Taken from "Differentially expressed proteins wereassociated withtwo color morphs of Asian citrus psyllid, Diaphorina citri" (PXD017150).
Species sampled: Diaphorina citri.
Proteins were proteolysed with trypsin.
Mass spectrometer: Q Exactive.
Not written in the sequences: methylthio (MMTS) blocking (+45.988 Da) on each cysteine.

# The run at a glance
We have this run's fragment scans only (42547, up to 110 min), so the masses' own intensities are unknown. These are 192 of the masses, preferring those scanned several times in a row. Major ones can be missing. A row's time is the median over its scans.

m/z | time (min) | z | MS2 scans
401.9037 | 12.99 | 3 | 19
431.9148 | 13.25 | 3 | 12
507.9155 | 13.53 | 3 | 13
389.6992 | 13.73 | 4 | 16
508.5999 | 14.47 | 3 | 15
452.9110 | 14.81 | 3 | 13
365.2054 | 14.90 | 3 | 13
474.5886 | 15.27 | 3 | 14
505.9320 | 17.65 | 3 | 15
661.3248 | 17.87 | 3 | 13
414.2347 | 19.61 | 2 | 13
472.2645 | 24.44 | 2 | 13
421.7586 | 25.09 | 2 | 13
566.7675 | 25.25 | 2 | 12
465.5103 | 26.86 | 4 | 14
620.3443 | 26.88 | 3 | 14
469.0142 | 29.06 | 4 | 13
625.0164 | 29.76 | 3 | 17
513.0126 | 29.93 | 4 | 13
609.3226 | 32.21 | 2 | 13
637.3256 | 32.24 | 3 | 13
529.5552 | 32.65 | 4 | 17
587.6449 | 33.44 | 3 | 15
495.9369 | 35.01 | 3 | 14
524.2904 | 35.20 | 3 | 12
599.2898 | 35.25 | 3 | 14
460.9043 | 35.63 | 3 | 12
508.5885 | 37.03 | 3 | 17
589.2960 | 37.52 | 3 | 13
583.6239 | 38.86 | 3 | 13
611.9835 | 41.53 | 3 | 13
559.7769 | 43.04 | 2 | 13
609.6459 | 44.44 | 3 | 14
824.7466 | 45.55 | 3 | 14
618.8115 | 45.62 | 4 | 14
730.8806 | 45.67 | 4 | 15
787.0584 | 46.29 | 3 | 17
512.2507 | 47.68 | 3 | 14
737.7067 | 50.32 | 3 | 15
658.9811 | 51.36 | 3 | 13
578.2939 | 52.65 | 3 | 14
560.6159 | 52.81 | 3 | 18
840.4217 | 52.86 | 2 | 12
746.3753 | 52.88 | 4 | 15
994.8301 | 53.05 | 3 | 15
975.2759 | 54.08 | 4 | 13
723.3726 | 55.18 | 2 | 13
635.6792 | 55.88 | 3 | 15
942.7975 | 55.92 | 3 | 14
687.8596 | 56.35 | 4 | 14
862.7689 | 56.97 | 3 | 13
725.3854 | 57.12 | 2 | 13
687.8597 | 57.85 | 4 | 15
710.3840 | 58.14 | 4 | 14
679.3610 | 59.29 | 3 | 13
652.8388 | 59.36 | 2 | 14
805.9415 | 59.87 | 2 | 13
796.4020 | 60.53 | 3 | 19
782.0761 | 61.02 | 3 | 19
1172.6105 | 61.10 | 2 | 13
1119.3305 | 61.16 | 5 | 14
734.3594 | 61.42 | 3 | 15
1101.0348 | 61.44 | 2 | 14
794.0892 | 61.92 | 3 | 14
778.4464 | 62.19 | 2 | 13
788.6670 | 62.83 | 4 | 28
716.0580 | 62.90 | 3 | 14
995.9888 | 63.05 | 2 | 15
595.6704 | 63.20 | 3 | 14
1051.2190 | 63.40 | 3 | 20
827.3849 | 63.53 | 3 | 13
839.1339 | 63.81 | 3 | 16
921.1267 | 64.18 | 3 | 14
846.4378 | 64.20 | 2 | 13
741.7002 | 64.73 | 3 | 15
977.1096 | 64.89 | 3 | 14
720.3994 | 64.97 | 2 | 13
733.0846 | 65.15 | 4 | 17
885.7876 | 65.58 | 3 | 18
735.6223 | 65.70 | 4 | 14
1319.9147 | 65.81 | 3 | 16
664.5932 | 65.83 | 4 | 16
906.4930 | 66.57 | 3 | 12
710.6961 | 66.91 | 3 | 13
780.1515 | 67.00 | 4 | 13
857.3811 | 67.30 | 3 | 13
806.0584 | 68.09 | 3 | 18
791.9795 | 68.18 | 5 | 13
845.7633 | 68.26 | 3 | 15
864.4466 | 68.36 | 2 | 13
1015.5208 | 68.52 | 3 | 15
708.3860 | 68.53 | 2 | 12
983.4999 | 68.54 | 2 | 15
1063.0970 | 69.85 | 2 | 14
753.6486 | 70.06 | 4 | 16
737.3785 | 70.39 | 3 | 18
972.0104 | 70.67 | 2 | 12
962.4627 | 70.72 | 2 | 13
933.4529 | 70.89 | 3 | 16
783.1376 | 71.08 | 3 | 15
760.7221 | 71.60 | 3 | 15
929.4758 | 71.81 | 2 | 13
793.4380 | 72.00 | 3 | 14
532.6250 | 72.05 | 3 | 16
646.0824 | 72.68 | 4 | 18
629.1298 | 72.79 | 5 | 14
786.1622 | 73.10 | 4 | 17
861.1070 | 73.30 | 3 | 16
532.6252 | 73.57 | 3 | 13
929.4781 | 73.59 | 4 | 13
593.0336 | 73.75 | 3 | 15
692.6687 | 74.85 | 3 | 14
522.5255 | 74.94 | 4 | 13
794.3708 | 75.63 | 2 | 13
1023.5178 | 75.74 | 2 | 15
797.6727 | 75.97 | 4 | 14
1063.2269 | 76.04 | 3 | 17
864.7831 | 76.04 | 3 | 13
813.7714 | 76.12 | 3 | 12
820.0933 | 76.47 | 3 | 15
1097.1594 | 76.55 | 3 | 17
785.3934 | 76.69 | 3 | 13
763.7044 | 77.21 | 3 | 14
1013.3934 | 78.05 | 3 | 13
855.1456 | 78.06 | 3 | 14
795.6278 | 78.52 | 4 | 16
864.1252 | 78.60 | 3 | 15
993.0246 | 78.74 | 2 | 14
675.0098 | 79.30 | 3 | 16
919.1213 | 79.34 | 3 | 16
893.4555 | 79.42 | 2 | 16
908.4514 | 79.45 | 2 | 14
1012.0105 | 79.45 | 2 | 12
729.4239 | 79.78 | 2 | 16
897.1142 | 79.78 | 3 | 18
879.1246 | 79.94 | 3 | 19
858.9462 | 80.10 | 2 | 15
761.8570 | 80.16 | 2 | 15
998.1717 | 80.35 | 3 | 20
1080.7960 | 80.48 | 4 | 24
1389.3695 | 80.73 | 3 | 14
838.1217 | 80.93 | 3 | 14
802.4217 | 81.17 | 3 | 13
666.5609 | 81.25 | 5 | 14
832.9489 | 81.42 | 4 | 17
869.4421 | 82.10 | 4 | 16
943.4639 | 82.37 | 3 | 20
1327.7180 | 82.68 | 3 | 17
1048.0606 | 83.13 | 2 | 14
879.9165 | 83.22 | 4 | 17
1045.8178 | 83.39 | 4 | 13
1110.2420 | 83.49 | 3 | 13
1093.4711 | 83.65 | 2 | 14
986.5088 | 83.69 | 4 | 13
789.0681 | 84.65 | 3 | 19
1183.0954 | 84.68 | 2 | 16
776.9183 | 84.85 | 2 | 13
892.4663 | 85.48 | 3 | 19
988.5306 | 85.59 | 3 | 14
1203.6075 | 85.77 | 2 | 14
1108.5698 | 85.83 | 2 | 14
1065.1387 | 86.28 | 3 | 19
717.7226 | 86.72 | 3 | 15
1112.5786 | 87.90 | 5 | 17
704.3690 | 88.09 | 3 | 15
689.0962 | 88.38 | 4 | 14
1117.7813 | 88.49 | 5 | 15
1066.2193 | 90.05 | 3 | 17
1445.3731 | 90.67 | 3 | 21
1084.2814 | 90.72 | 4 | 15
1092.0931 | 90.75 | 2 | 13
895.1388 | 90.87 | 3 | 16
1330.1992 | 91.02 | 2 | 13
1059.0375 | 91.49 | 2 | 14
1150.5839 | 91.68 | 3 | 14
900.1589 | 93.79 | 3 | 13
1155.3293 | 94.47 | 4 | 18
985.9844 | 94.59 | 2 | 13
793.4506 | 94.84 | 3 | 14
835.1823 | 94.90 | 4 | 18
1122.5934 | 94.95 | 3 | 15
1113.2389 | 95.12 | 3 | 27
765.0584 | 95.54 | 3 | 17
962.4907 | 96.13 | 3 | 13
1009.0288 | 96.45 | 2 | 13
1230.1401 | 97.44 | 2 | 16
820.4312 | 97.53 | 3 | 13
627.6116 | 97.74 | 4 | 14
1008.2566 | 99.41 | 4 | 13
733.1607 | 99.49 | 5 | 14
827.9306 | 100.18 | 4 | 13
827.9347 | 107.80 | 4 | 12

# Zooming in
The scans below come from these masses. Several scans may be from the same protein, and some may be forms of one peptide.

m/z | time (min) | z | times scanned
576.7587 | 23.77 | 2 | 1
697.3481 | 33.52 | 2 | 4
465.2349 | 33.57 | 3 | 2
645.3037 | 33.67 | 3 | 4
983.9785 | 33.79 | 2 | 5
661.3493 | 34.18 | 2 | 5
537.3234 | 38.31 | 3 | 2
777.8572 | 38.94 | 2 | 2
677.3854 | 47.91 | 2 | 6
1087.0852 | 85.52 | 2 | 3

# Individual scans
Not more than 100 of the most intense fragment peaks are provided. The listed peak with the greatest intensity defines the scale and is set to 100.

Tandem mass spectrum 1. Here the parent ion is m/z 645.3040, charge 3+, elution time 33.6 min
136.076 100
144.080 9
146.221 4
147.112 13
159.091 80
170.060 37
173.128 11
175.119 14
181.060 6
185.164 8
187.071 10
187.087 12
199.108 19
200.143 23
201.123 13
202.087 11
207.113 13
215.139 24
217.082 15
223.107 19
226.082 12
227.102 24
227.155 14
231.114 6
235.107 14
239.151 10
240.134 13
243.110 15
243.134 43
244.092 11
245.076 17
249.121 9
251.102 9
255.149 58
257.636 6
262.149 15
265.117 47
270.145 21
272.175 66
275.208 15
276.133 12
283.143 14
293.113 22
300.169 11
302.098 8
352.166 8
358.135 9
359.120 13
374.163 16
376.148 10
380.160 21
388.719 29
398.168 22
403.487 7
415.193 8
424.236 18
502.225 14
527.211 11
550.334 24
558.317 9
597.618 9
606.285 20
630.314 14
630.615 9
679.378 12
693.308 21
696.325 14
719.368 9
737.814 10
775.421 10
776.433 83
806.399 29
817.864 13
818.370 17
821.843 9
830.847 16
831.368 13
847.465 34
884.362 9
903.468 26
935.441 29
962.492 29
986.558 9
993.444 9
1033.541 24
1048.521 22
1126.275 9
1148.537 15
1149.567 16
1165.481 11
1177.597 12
Peak labels: 147.112 -> y1, 275.208 -> y2, 550.334 -> y4, 679.378 -> y5, 776.433 -> y6, 388.719 -> y6²⁺, 847.465 -> y7, 424.236 -> y7²⁺, 962.492 -> y8, 1033.541 -> y9, 1148.537 -> y10, 817.864 -> y14²⁺, 300.169 -> b2, 415.193 -> b3, 272.175 -> a2, 302.098 -> DAD internal, 358.135 -> NQD internal, 359.120 -> DEN internal, 502.225 -> PEFQ internal, 159.091 -> immonium W, 818.370 -> y14²⁺ iso1
Best hit: WLDENQDADAPEFQKK
Conf.: 99%

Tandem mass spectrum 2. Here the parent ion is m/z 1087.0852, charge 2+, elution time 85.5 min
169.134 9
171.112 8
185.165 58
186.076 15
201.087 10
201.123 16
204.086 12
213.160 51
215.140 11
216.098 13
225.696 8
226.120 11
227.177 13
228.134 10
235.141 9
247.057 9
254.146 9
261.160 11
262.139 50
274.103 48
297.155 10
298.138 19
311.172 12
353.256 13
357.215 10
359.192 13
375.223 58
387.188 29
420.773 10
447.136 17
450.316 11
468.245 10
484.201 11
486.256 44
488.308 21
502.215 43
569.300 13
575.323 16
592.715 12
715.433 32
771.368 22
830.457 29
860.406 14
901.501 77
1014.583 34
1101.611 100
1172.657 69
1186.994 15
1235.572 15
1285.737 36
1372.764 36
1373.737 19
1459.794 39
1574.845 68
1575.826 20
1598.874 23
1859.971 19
Peak labels: 262.139 -> y2, 375.223 -> y3, 488.308 -> y4, 715.433 -> y6, 830.457 -> y7, 901.501 -> y8, 1014.583 -> y9, 1101.611 -> y10, 1172.657 -> y11, 1285.737 -> y12, 1372.764 -> y13, 1459.794 -> y14, 1574.845 -> y15, 1859.971 -> y18, 213.160 -> b2, 486.256 -> b5, 357.215 -> y3-H2O, 468.245 -> b5-H2O, 185.165 -> a2, 201.123 -> SL internal, 215.140 -> IT internal, 227.177 -> LI internal, 228.134 -> NL internal, 274.103 -> TGD internal, 359.192 -> SSLA internal, 387.188 -> ITGD internal
Best hit: VITGDLDSSLASLADNLIIDK
Conf.: 99%

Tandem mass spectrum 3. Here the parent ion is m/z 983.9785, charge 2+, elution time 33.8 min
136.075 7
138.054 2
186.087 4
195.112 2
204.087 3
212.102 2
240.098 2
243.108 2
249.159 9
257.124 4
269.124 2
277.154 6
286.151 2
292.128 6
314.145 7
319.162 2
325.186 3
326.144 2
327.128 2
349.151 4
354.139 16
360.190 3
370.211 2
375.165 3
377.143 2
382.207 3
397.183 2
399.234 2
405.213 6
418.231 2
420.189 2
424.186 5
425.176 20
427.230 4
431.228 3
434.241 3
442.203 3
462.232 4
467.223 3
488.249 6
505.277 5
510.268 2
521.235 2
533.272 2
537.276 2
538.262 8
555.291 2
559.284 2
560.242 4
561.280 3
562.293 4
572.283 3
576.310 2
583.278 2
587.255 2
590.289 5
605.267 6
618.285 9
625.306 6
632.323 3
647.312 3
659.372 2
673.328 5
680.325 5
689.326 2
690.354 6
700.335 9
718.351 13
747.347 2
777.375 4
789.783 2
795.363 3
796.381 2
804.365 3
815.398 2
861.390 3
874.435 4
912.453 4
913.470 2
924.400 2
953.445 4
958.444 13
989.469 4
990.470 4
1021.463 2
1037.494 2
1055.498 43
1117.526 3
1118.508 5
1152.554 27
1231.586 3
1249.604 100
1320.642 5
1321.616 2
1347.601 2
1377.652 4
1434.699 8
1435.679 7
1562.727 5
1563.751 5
Peak labels: 561.280 -> y5, 632.323 -> y6, 747.347 -> y7, 804.365 -> y8, 861.390 -> y9, 958.444 -> y10, 1055.498 -> y11, 1152.554 -> y12, 1249.604 -> y13, 625.306 -> y13²⁺, 1320.642 -> y14, 1377.652 -> y15, 689.326 -> y15²⁺, 1434.699 -> y16, 1562.727 -> y18, 277.154 -> b2, 405.213 -> b3, 462.232 -> b4, 533.272 -> b5, 590.289 -> b6, 647.312 -> b7, 718.351 -> b8, 815.398 -> b9, 912.453 -> b10, 1037.494 -> y11-H2O, 1231.586 -> y13-H2O, 680.325 -> y15-H2O²⁺, 572.283 -> b6-H2O, 700.335 -> b8-H2O, 249.159 -> a2, 434.241 -> a4, 505.277 -> a5, 562.293 -> a6, 690.354 -> a8, 186.087 -> QG internal, 195.112 -> PP internal, 212.102 -> PGG internal, 243.108 -> GAGG internal, 257.124 -> QGA internal, 292.128 -> YQ internal, 314.145 -> QGAG internal, 327.128 -> PGGD internal, 349.151 -> YQG internal, 420.189 -> YQGA internal, 521.235 -> PPPGGD internal, 136.075 -> immonium Y
Best hit: LYQGAGGAPPPPGGDAGKDEL
Conf.: 99%

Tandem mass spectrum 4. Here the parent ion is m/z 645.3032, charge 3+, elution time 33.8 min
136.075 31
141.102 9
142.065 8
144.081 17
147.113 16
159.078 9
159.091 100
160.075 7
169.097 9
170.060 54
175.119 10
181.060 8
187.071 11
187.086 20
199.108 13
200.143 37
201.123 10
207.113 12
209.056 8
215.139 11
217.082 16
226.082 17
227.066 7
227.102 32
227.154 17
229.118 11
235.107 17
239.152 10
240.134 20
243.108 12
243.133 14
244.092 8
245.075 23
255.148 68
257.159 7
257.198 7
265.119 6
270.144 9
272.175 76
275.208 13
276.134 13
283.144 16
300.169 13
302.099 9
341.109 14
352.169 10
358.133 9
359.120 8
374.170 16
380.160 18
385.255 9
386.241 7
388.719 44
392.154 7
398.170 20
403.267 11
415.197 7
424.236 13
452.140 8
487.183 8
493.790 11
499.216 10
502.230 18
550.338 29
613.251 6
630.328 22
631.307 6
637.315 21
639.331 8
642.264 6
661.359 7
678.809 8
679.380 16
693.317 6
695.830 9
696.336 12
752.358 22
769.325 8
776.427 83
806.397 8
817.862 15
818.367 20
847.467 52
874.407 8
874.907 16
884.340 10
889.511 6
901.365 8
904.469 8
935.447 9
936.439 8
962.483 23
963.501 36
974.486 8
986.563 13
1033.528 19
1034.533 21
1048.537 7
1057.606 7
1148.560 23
Same precursor as scan 1 and at about the same time. The peaks in common include scan 1's y6, y6²⁺, y7, y7²⁺, y8, y9, y10 and y14²⁺.
Peak labels: 147.113 -> y1, 275.208 -> y2, 403.267 -> y3, 550.338 -> y4, 679.380 -> y5, 776.427 -> y6, 388.719 -> y6²⁺, 847.467 -> y7, 424.236 -> y7²⁺, 962.483 -> y8, 1033.528 -> y9, 1148.560 -> y10, 695.830 -> y12²⁺, 817.862 -> y14²⁺, 874.407 -> y15²⁺, 300.169 -> b2, 415.197 -> b3, 901.365 -> b7, 257.198 -> y2-H2O, 385.255 -> y3-H2O, 386.241 -> y3-NH3, 661.359 -> y5-H2O, 769.325 -> b6-NH3, 884.340 -> b7-NH3, 272.175 -> a2, 302.099 -> DAD internal, 341.109 -> DEN-H2O internal, 358.133 -> NQD internal, 359.120 -> DEN internal, 374.170 -> PEF internal, 502.230 -> PEFQ internal, 630.328 -> PEFQK internal, 159.091 -> immonium W, 696.336 -> y12²⁺ iso1, 818.367 -> y14²⁺ iso1, 1034.533 -> y9 iso1
Best hit: WLDENQDADAPEFQKK
Conf.: 99%

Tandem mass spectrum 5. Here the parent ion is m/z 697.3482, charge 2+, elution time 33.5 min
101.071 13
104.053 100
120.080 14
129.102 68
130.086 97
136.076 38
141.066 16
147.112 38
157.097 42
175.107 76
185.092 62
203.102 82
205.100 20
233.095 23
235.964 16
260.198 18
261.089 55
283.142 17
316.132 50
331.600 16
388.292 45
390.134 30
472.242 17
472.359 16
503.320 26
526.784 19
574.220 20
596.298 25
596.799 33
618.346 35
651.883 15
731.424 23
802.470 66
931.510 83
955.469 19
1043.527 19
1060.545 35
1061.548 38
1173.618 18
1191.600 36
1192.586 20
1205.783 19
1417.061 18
Peak labels: 147.112 -> y1, 260.198 -> y2, 388.292 -> y3, 503.320 -> y4, 618.346 -> y5, 731.424 -> y6, 802.470 -> y7, 931.510 -> y8, 1060.545 -> y9, 1191.600 -> y10, 596.298 -> y10²⁺, 203.102 -> b2, 129.102 -> y1-H2O, 130.086 -> y1-NH3, 1043.527 -> y9-NH3, 185.092 -> b2-H2O, 316.132 -> b3-H2O, 574.220 -> b5-H2O, 175.107 -> a2, 205.100 -> TM-CO internal, 233.095 -> TM internal, 261.089 -> ME internal, 390.134 -> MEE internal, 472.242 -> IDDK internal, 104.053 -> immonium M, 596.799 -> y10²⁺ iso1, 1061.548 -> y9 iso1
Best hit: TTMEEAIDDKIK
Conf.: 99%

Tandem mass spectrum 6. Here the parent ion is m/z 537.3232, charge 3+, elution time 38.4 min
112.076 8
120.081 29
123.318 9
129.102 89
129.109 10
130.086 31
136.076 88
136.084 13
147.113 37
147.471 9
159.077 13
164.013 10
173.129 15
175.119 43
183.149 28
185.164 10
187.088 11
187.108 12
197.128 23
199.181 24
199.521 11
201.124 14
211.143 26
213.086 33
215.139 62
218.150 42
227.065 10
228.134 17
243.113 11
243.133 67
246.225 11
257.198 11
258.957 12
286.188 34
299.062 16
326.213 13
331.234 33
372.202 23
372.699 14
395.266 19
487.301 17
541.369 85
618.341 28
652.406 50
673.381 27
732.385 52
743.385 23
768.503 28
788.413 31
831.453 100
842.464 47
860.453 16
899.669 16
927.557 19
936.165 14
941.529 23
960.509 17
Peak labels: 147.113 -> y1, 218.150 -> y2, 331.234 -> y3, 541.369 -> y5, 768.503 -> y7, 257.198 -> b2, 129.102 -> b2²⁺, 743.385 -> b6, 372.202 -> b6²⁺, 842.464 -> b7, 941.529 -> b8, 130.086 -> y1-NH3, 201.124 -> y2-NH3, 652.406 -> y6-NH3, 395.266 -> PIIA internal
Best hit: KKELEDVVQPIIAK
Conf.: 99%

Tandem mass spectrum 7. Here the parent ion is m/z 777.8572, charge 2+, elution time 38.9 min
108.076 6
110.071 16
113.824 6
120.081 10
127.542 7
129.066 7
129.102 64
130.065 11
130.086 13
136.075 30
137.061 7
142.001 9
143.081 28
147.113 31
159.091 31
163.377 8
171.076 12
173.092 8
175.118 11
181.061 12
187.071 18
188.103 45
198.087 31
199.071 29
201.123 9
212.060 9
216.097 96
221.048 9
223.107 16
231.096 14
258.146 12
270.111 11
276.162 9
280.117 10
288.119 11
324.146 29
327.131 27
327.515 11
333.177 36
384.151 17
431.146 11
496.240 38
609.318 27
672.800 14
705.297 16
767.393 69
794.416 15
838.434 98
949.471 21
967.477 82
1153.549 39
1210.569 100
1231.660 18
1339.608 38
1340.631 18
Peak labels: 147.113 -> y1, 333.177 -> y3, 496.240 -> y4, 609.318 -> y5, 767.393 -> y7, 838.434 -> y8, 967.477 -> y9, 1153.549 -> y10, 1210.569 -> y11, 1339.608 -> y12, 216.097 -> b2, 129.102 -> y1-H2O, 130.086 -> y1-NH3, 258.146 -> y2-H2O, 949.471 -> y9-H2O, 198.087 -> b2-H2O, 199.071 -> b2-NH3, 327.131 -> b3-H2O, 384.151 -> b4-H2O, 188.103 -> a2, 129.066 -> AG internal, 187.071 -> EG internal, 231.096 -> TE internal, 288.119 -> TEG internal, 136.075 -> immonium Y, 159.091 -> immonium W
Best hit: NTEGWEAGTLYGEK
Conf.: 99%

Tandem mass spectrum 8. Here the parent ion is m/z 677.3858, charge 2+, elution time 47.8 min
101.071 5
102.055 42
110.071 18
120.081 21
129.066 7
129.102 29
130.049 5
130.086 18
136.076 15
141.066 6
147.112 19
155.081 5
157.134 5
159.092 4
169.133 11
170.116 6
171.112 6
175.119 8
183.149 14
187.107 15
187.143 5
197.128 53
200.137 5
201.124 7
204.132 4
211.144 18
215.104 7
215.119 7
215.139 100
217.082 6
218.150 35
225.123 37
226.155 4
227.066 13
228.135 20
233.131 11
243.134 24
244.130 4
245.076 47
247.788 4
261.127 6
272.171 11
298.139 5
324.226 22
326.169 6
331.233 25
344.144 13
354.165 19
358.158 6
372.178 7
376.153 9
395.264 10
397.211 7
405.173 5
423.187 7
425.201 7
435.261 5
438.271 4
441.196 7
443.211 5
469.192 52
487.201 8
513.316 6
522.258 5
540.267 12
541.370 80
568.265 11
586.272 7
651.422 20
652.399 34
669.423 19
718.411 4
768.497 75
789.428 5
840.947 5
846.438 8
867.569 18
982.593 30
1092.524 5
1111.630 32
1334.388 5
Compared with scan 6, this peptide measures about 256.19 Da lighter. The peaks in common include that scan's y1, y2, y3, y5 and y7. Moved by the same mass: that scan's b6 to 487.201 (b4 here), b7 to 586.272 (b5 here).
Peak labels: 147.112 -> y1, 218.150 -> y2, 331.233 -> y3, 541.370 -> y5, 669.423 -> y6, 768.497 -> y7, 867.569 -> y8, 982.593 -> y9, 1111.630 -> y10, 243.134 -> b2, 372.178 -> b3, 487.201 -> b4, 586.272 -> b5, 129.102 -> y1-H2O, 130.086 -> y1-NH3, 200.137 -> y2-H2O, 201.124 -> y2-NH3, 652.399 -> y6-NH3, 225.123 -> b2-H2O, 354.165 -> b3-H2O, 469.192 -> b4-H2O, 568.265 -> b5-H2O, 102.055 -> a1, 215.139 -> a2, 183.149 -> PI-CO internal, 187.107 -> DV-CO internal, 211.144 -> PI internal, 215.104 -> DV internal, 217.082 -> ED-CO internal, 227.066 -> ED-H2O internal, 228.135 -> VQ internal, 245.076 -> ED internal, 324.226 -> PII internal, 344.144 -> EDV internal, 358.158 -> LED internal, 395.264 -> PIIA internal, 438.271 -> VQPI internal, 443.211 -> EDVV internal, 101.071 -> immonium Q
Best hit: ELEDVVQPIIAK
Conf.: 99%

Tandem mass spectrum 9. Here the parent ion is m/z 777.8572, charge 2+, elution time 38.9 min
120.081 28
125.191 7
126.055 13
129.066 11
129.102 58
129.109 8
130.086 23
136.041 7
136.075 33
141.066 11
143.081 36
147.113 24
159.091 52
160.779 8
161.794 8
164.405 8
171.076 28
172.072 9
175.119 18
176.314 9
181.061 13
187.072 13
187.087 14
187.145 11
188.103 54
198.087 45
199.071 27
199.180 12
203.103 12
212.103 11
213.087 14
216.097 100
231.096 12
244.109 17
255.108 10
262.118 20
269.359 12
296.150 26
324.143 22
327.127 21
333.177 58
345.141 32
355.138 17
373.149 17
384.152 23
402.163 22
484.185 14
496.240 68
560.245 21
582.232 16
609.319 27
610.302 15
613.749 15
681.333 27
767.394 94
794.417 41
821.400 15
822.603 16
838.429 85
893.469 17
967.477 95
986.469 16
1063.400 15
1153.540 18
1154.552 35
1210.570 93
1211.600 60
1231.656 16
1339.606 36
The same precursor as scan 7 and at about the same time. The peaks in common include scan 7's y4, y5, y7, y8, y9, y10, y11 and y12.
Peak labels: 147.113 -> y1, 333.177 -> y3, 496.240 -> y4, 609.319 -> y5, 767.394 -> y7, 838.429 -> y8, 967.477 -> y9, 1153.540 -> y10, 1210.570 -> y11, 1339.606 -> y12, 216.097 -> b2, 345.141 -> b3, 402.163 -> b4, 129.102 -> y1-H2O, 130.086 -> y1-NH3, 821.400 -> y8-NH3, 198.087 -> b2-H2O, 199.071 -> b2-NH3, 327.127 -> b3-H2O, 384.152 -> b4-H2O, 188.103 -> a2, 129.066 -> AG internal, 187.072 -> EG internal, 203.103 -> TE-CO internal, 213.087 -> TE-H2O internal, 231.096 -> TE internal, 244.109 -> GW internal, 355.138 -> EGW-H2O internal, 373.149 -> EGW internal, 136.075 -> immonium Y, 159.091 -> immonium W
Best hit: NTEGWEAGTLYGEK
Conf.: 99%

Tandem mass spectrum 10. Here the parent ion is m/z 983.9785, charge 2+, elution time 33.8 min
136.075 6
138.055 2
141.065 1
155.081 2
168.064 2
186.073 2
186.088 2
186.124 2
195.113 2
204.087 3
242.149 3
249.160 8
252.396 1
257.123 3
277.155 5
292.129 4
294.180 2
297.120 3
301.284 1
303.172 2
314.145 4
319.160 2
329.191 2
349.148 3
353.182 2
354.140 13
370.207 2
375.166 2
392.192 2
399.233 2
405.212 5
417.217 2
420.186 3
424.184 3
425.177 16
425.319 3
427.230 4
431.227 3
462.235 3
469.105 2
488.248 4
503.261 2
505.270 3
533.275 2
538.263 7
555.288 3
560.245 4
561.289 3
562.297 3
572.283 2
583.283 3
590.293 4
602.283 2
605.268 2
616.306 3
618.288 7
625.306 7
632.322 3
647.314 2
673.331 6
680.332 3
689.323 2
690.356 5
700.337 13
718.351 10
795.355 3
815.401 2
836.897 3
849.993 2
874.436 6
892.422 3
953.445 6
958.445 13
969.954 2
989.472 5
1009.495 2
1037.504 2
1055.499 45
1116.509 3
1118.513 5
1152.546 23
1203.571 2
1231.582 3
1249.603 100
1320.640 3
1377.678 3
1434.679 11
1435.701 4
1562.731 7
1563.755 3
Same precursor as scan 3 and at about the same time. The peaks in common include that scan's y11, y12, y13, y13²⁺, y14, y15, y16 and y18.
Peak labels: 561.289 -> y5, 632.322 -> y6, 958.445 -> y10, 1055.499 -> y11, 1152.546 -> y12, 1249.603 -> y13, 625.306 -> y13²⁺, 1320.640 -> y14, 1377.678 -> y15, 1434.679 -> y16, 1562.731 -> y18, 277.155 -> b2, 405.212 -> b3, 462.235 -> b4, 533.275 -> b5, 590.293 -> b6, 647.314 -> b7, 718.351 -> b8, 815.401 -> b9, 1009.495 -> b11, 1231.582 -> y13-H2O, 616.306 -> y13-H2O²⁺, 680.332 -> y15-H2O²⁺, 836.897 -> y19-H2O²⁺, 572.283 -> b6-H2O, 700.337 -> b8-H2O, 1203.571 -> b14-NH3, 249.160 -> a2, 562.297 -> a6, 690.356 -> a8, 155.081 -> PG internal, 186.088 -> QG internal, 186.124 -> GK internal, 195.113 -> PP internal, 257.123 -> QGA internal, 292.129 -> YQ internal, 314.145 -> QGAG internal, 349.148 -> YQG internal, 420.186 -> YQGA internal, 424.184 -> PPGGD internal, 503.261 -> PPPPGG internal, 136.075 -> immonium Y
Best hit: LYQGAGGAPPPPGGDAGKDEL
Conf.: 99%

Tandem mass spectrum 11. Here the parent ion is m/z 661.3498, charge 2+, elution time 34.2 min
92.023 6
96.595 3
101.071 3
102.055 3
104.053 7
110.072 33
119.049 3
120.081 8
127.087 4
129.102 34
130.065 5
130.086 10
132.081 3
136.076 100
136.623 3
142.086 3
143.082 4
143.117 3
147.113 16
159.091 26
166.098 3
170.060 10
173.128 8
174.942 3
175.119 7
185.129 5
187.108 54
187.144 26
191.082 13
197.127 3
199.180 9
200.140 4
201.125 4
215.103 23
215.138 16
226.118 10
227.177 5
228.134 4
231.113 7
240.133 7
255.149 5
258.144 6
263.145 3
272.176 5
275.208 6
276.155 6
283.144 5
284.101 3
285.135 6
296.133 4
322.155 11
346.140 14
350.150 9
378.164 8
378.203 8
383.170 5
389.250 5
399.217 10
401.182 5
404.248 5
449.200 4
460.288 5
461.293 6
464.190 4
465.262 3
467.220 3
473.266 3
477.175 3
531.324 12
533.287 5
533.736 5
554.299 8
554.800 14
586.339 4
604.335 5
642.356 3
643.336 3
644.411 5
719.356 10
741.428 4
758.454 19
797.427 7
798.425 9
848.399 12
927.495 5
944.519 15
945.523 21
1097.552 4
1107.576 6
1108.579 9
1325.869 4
Peak labels: -
Best hit: no peptide assigned

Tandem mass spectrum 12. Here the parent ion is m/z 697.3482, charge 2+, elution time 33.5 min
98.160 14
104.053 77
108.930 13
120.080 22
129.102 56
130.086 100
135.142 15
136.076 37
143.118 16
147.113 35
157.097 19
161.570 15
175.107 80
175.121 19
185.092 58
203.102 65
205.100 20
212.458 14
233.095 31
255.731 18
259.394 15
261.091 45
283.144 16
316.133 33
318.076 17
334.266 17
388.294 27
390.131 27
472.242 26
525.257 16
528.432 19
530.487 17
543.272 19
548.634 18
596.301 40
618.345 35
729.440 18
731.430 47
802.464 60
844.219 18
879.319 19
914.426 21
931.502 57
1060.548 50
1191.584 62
The same precursor as scan 5 and at about the same time. Recurring here: that scan's y3, y5, y6, y7, y8, y9, y10 and y10²⁺.
Peak labels: 147.113 -> y1, 388.294 -> y3, 618.345 -> y5, 731.430 -> y6, 802.464 -> y7, 931.502 -> y8, 1060.548 -> y9, 1191.584 -> y10, 596.301 -> y10²⁺, 203.102 -> b2, 129.102 -> y1-H2O, 130.086 -> y1-NH3, 185.092 -> b2-H2O, 316.133 -> b3-H2O, 175.107 -> a2, 205.100 -> TM-CO internal, 233.095 -> TM internal, 261.091 -> ME internal, 390.131 -> MEE internal, 472.242 -> IDDK internal, 104.053 -> immonium M
Best hit: TTMEEAIDDKIK
Conf.: 99%

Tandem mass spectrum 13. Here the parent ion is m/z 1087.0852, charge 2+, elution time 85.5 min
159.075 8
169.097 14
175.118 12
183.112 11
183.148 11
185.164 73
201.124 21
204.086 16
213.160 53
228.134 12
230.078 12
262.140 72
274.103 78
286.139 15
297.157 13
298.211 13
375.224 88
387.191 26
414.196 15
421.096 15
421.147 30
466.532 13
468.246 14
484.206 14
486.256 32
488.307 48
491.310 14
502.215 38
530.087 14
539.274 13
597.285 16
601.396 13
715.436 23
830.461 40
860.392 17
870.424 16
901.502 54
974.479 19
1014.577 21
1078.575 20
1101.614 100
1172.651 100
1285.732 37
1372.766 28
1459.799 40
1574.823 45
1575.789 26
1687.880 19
Same precursor as scan 2 and at about the same time. Shared peaks include scan 2's y8, y9, y10, y11, y12, y13, y14 and y15.
Peak labels: 262.140 -> y2, 375.224 -> y3, 488.307 -> y4, 601.396 -> y5, 715.436 -> y6, 830.461 -> y7, 901.502 -> y8, 1014.577 -> y9, 1101.614 -> y10, 1172.651 -> y11, 1285.732 -> y12, 1372.766 -> y13, 1459.799 -> y14, 1574.823 -> y15, 213.160 -> b2, 486.256 -> b5, 468.246 -> b5-H2O, 870.424 -> b9-H2O, 185.164 -> a2, 1078.575 -> precursor-NH3²⁺, 159.075 -> TG internal, 183.112 -> SL-H2O internal, 201.124 -> SL internal, 228.134 -> NL internal, 230.078 -> DN internal, 274.103 -> TGD internal, 286.139 -> GDL internal, 414.196 -> LADN internal
Best hit: VITGDLDSSLASLADNLIIDK
Conf.: 99%

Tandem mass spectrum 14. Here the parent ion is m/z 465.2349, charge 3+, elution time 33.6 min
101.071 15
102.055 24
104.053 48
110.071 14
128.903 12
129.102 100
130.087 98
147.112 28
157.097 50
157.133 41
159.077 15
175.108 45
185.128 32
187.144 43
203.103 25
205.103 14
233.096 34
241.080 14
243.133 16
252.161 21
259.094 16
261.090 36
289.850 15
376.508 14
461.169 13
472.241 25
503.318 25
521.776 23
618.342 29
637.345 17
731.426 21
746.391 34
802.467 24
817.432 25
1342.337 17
The same neutral mass as scan 5, in a different charge state and at about the same time. Recurring here: that scan's b2, y1, y4, y5, y6 and y7.
Peak labels: 147.112 -> y1, 503.318 -> y4, 252.161 -> y4²⁺, 618.342 -> y5, 731.426 -> y6, 802.467 -> y7, 203.103 -> b2, 129.102 -> y1-H2O, 130.087 -> y1-NH3, 521.776 -> y9-H2O²⁺, 175.108 -> a2, 461.169 -> MEEA internal, 472.241 -> IDDK internal, 102.055 -> immonium E, 104.053 -> immonium M
Best hit: TTMEEAIDDKIK
Conf.: 99%

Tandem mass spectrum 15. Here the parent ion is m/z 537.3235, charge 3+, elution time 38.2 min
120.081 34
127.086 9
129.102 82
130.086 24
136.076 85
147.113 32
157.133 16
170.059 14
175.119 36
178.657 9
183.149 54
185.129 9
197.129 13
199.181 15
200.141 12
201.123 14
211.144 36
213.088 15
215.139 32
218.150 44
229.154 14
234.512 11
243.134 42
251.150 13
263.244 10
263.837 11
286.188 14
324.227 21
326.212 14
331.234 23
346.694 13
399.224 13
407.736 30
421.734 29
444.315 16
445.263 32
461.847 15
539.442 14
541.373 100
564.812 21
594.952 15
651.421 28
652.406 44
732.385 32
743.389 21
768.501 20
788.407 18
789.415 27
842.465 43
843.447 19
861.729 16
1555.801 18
Same precursor as scan 6 and at about the same time. The peaks in common include that scan's b2²⁺, b6, b7, y1, y2, y3, y5 and y7.
Peak labels: 147.113 -> y1, 218.150 -> y2, 331.234 -> y3, 444.315 -> y4, 541.373 -> y5, 768.501 -> y7, 129.102 -> b2²⁺, 743.389 -> b6, 842.465 -> b7, 421.734 -> b7²⁺, 130.086 -> y1-NH3, 200.141 -> y2-H2O, 201.123 -> y2-NH3, 652.406 -> y6-NH3, 324.227 -> PII internal
Best hit: KKELEDVVQPIIAK
Conf.: 99%

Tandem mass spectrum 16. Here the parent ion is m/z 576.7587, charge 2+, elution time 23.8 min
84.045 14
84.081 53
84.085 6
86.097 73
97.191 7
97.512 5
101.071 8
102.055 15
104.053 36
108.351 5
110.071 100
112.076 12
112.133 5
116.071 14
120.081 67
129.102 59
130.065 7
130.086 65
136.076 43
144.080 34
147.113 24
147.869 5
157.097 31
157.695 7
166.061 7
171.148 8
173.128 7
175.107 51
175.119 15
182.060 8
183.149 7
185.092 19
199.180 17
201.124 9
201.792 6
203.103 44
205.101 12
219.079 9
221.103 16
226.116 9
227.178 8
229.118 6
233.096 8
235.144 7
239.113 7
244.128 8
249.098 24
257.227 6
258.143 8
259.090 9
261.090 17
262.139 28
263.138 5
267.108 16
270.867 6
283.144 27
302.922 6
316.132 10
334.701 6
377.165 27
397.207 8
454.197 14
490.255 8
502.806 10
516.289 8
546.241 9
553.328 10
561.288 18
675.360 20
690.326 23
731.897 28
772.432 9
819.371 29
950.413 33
Compared with scan 5, the neutral mass is about 241.18 Da lighter. The peaks in common include scan 5's b2 and y1. Moved by the same mass: scan 5's y4 to 262.139 (y2 here), y5 to 377.165 (y3 here), y6 to 490.255 (y4 here), y7 to 561.288 (y5 here), y8 to 690.326 (y6 here).
Peak labels: 147.113 -> y1, 262.139 -> y2, 377.165 -> y3, 490.255 -> y4, 561.288 -> y5, 690.326 -> y6, 819.371 -> y7, 950.413 -> y8, 203.103 -> b2, 129.102 -> y1-H2O, 130.086 -> y1-NH3, 244.128 -> y2-H2O, 185.092 -> b2-H2O, 316.132 -> b3-H2O, 175.107 -> a2, 84.045 -> immonium E-H2O, 84.081 -> immonium K-NH3, 86.097 -> immonium L/I, 102.055 -> immonium E, 104.053 -> immonium M
Best hit: TTMEEAIDDK
Conf.: 99%

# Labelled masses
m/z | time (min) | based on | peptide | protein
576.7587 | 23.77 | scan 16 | TTMEEAIDDK | LOW QUALITY PROTEIN: endoplasmic reticulum chaperone BiP-like (A0A1S3D8X3)
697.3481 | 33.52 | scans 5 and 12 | TTMEEAIDDKIK | LOW QUALITY PROTEIN: endoplasmic reticulum chaperone BiP-like (A0A1S3D8X3)
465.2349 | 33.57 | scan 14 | TTMEEAIDDKIK | LOW QUALITY PROTEIN: endoplasmic reticulum chaperone BiP-like (A0A1S3D8X3)
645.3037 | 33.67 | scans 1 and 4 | WLDENQDADAPEFQKK | LOW QUALITY PROTEIN: endoplasmic reticulum chaperone BiP-like (A0A1S3D8X3)
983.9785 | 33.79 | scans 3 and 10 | LYQGAGGAPPPPGGDAGKDEL | LOW QUALITY PROTEIN: endoplasmic reticulum chaperone BiP-like (A0A1S3D8X3)
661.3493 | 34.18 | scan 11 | unknown | -
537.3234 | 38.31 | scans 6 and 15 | KKELEDVVQPIIAK | LOW QUALITY PROTEIN: endoplasmic reticulum chaperone BiP-like (A0A1S3D8X3)
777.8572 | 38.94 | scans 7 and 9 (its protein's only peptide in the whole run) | NTEGWEAGTLYGEK | NADH dehydrogenase [ubiquinone] 1 alpha subcomplex subunit 13 (A0A1S3D7R1) (rests on one peptide)
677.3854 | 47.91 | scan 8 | ELEDVVQPIIAK | LOW QUALITY PROTEIN: endoplasmic reticulum chaperone BiP-like (A0A1S3D8X3)
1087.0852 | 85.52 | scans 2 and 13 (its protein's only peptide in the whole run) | VITGDLDSSLASLADNLIIDK | Phosphatidylinositol-binding clathrin assembly protein LAP (A0A1S3DCN5) (rests on one peptide)

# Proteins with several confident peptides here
- Scans 1, 3, 4, 5, 6, 8, 10, 12, 14, 15 and 16: 6 peptides of LOW QUALITY PROTEIN: endoplasmic reticulum chaperone BiP-like (LOC103513817, A0A1S3D8X3). These scans cover residues 600-662 of its 662 residues.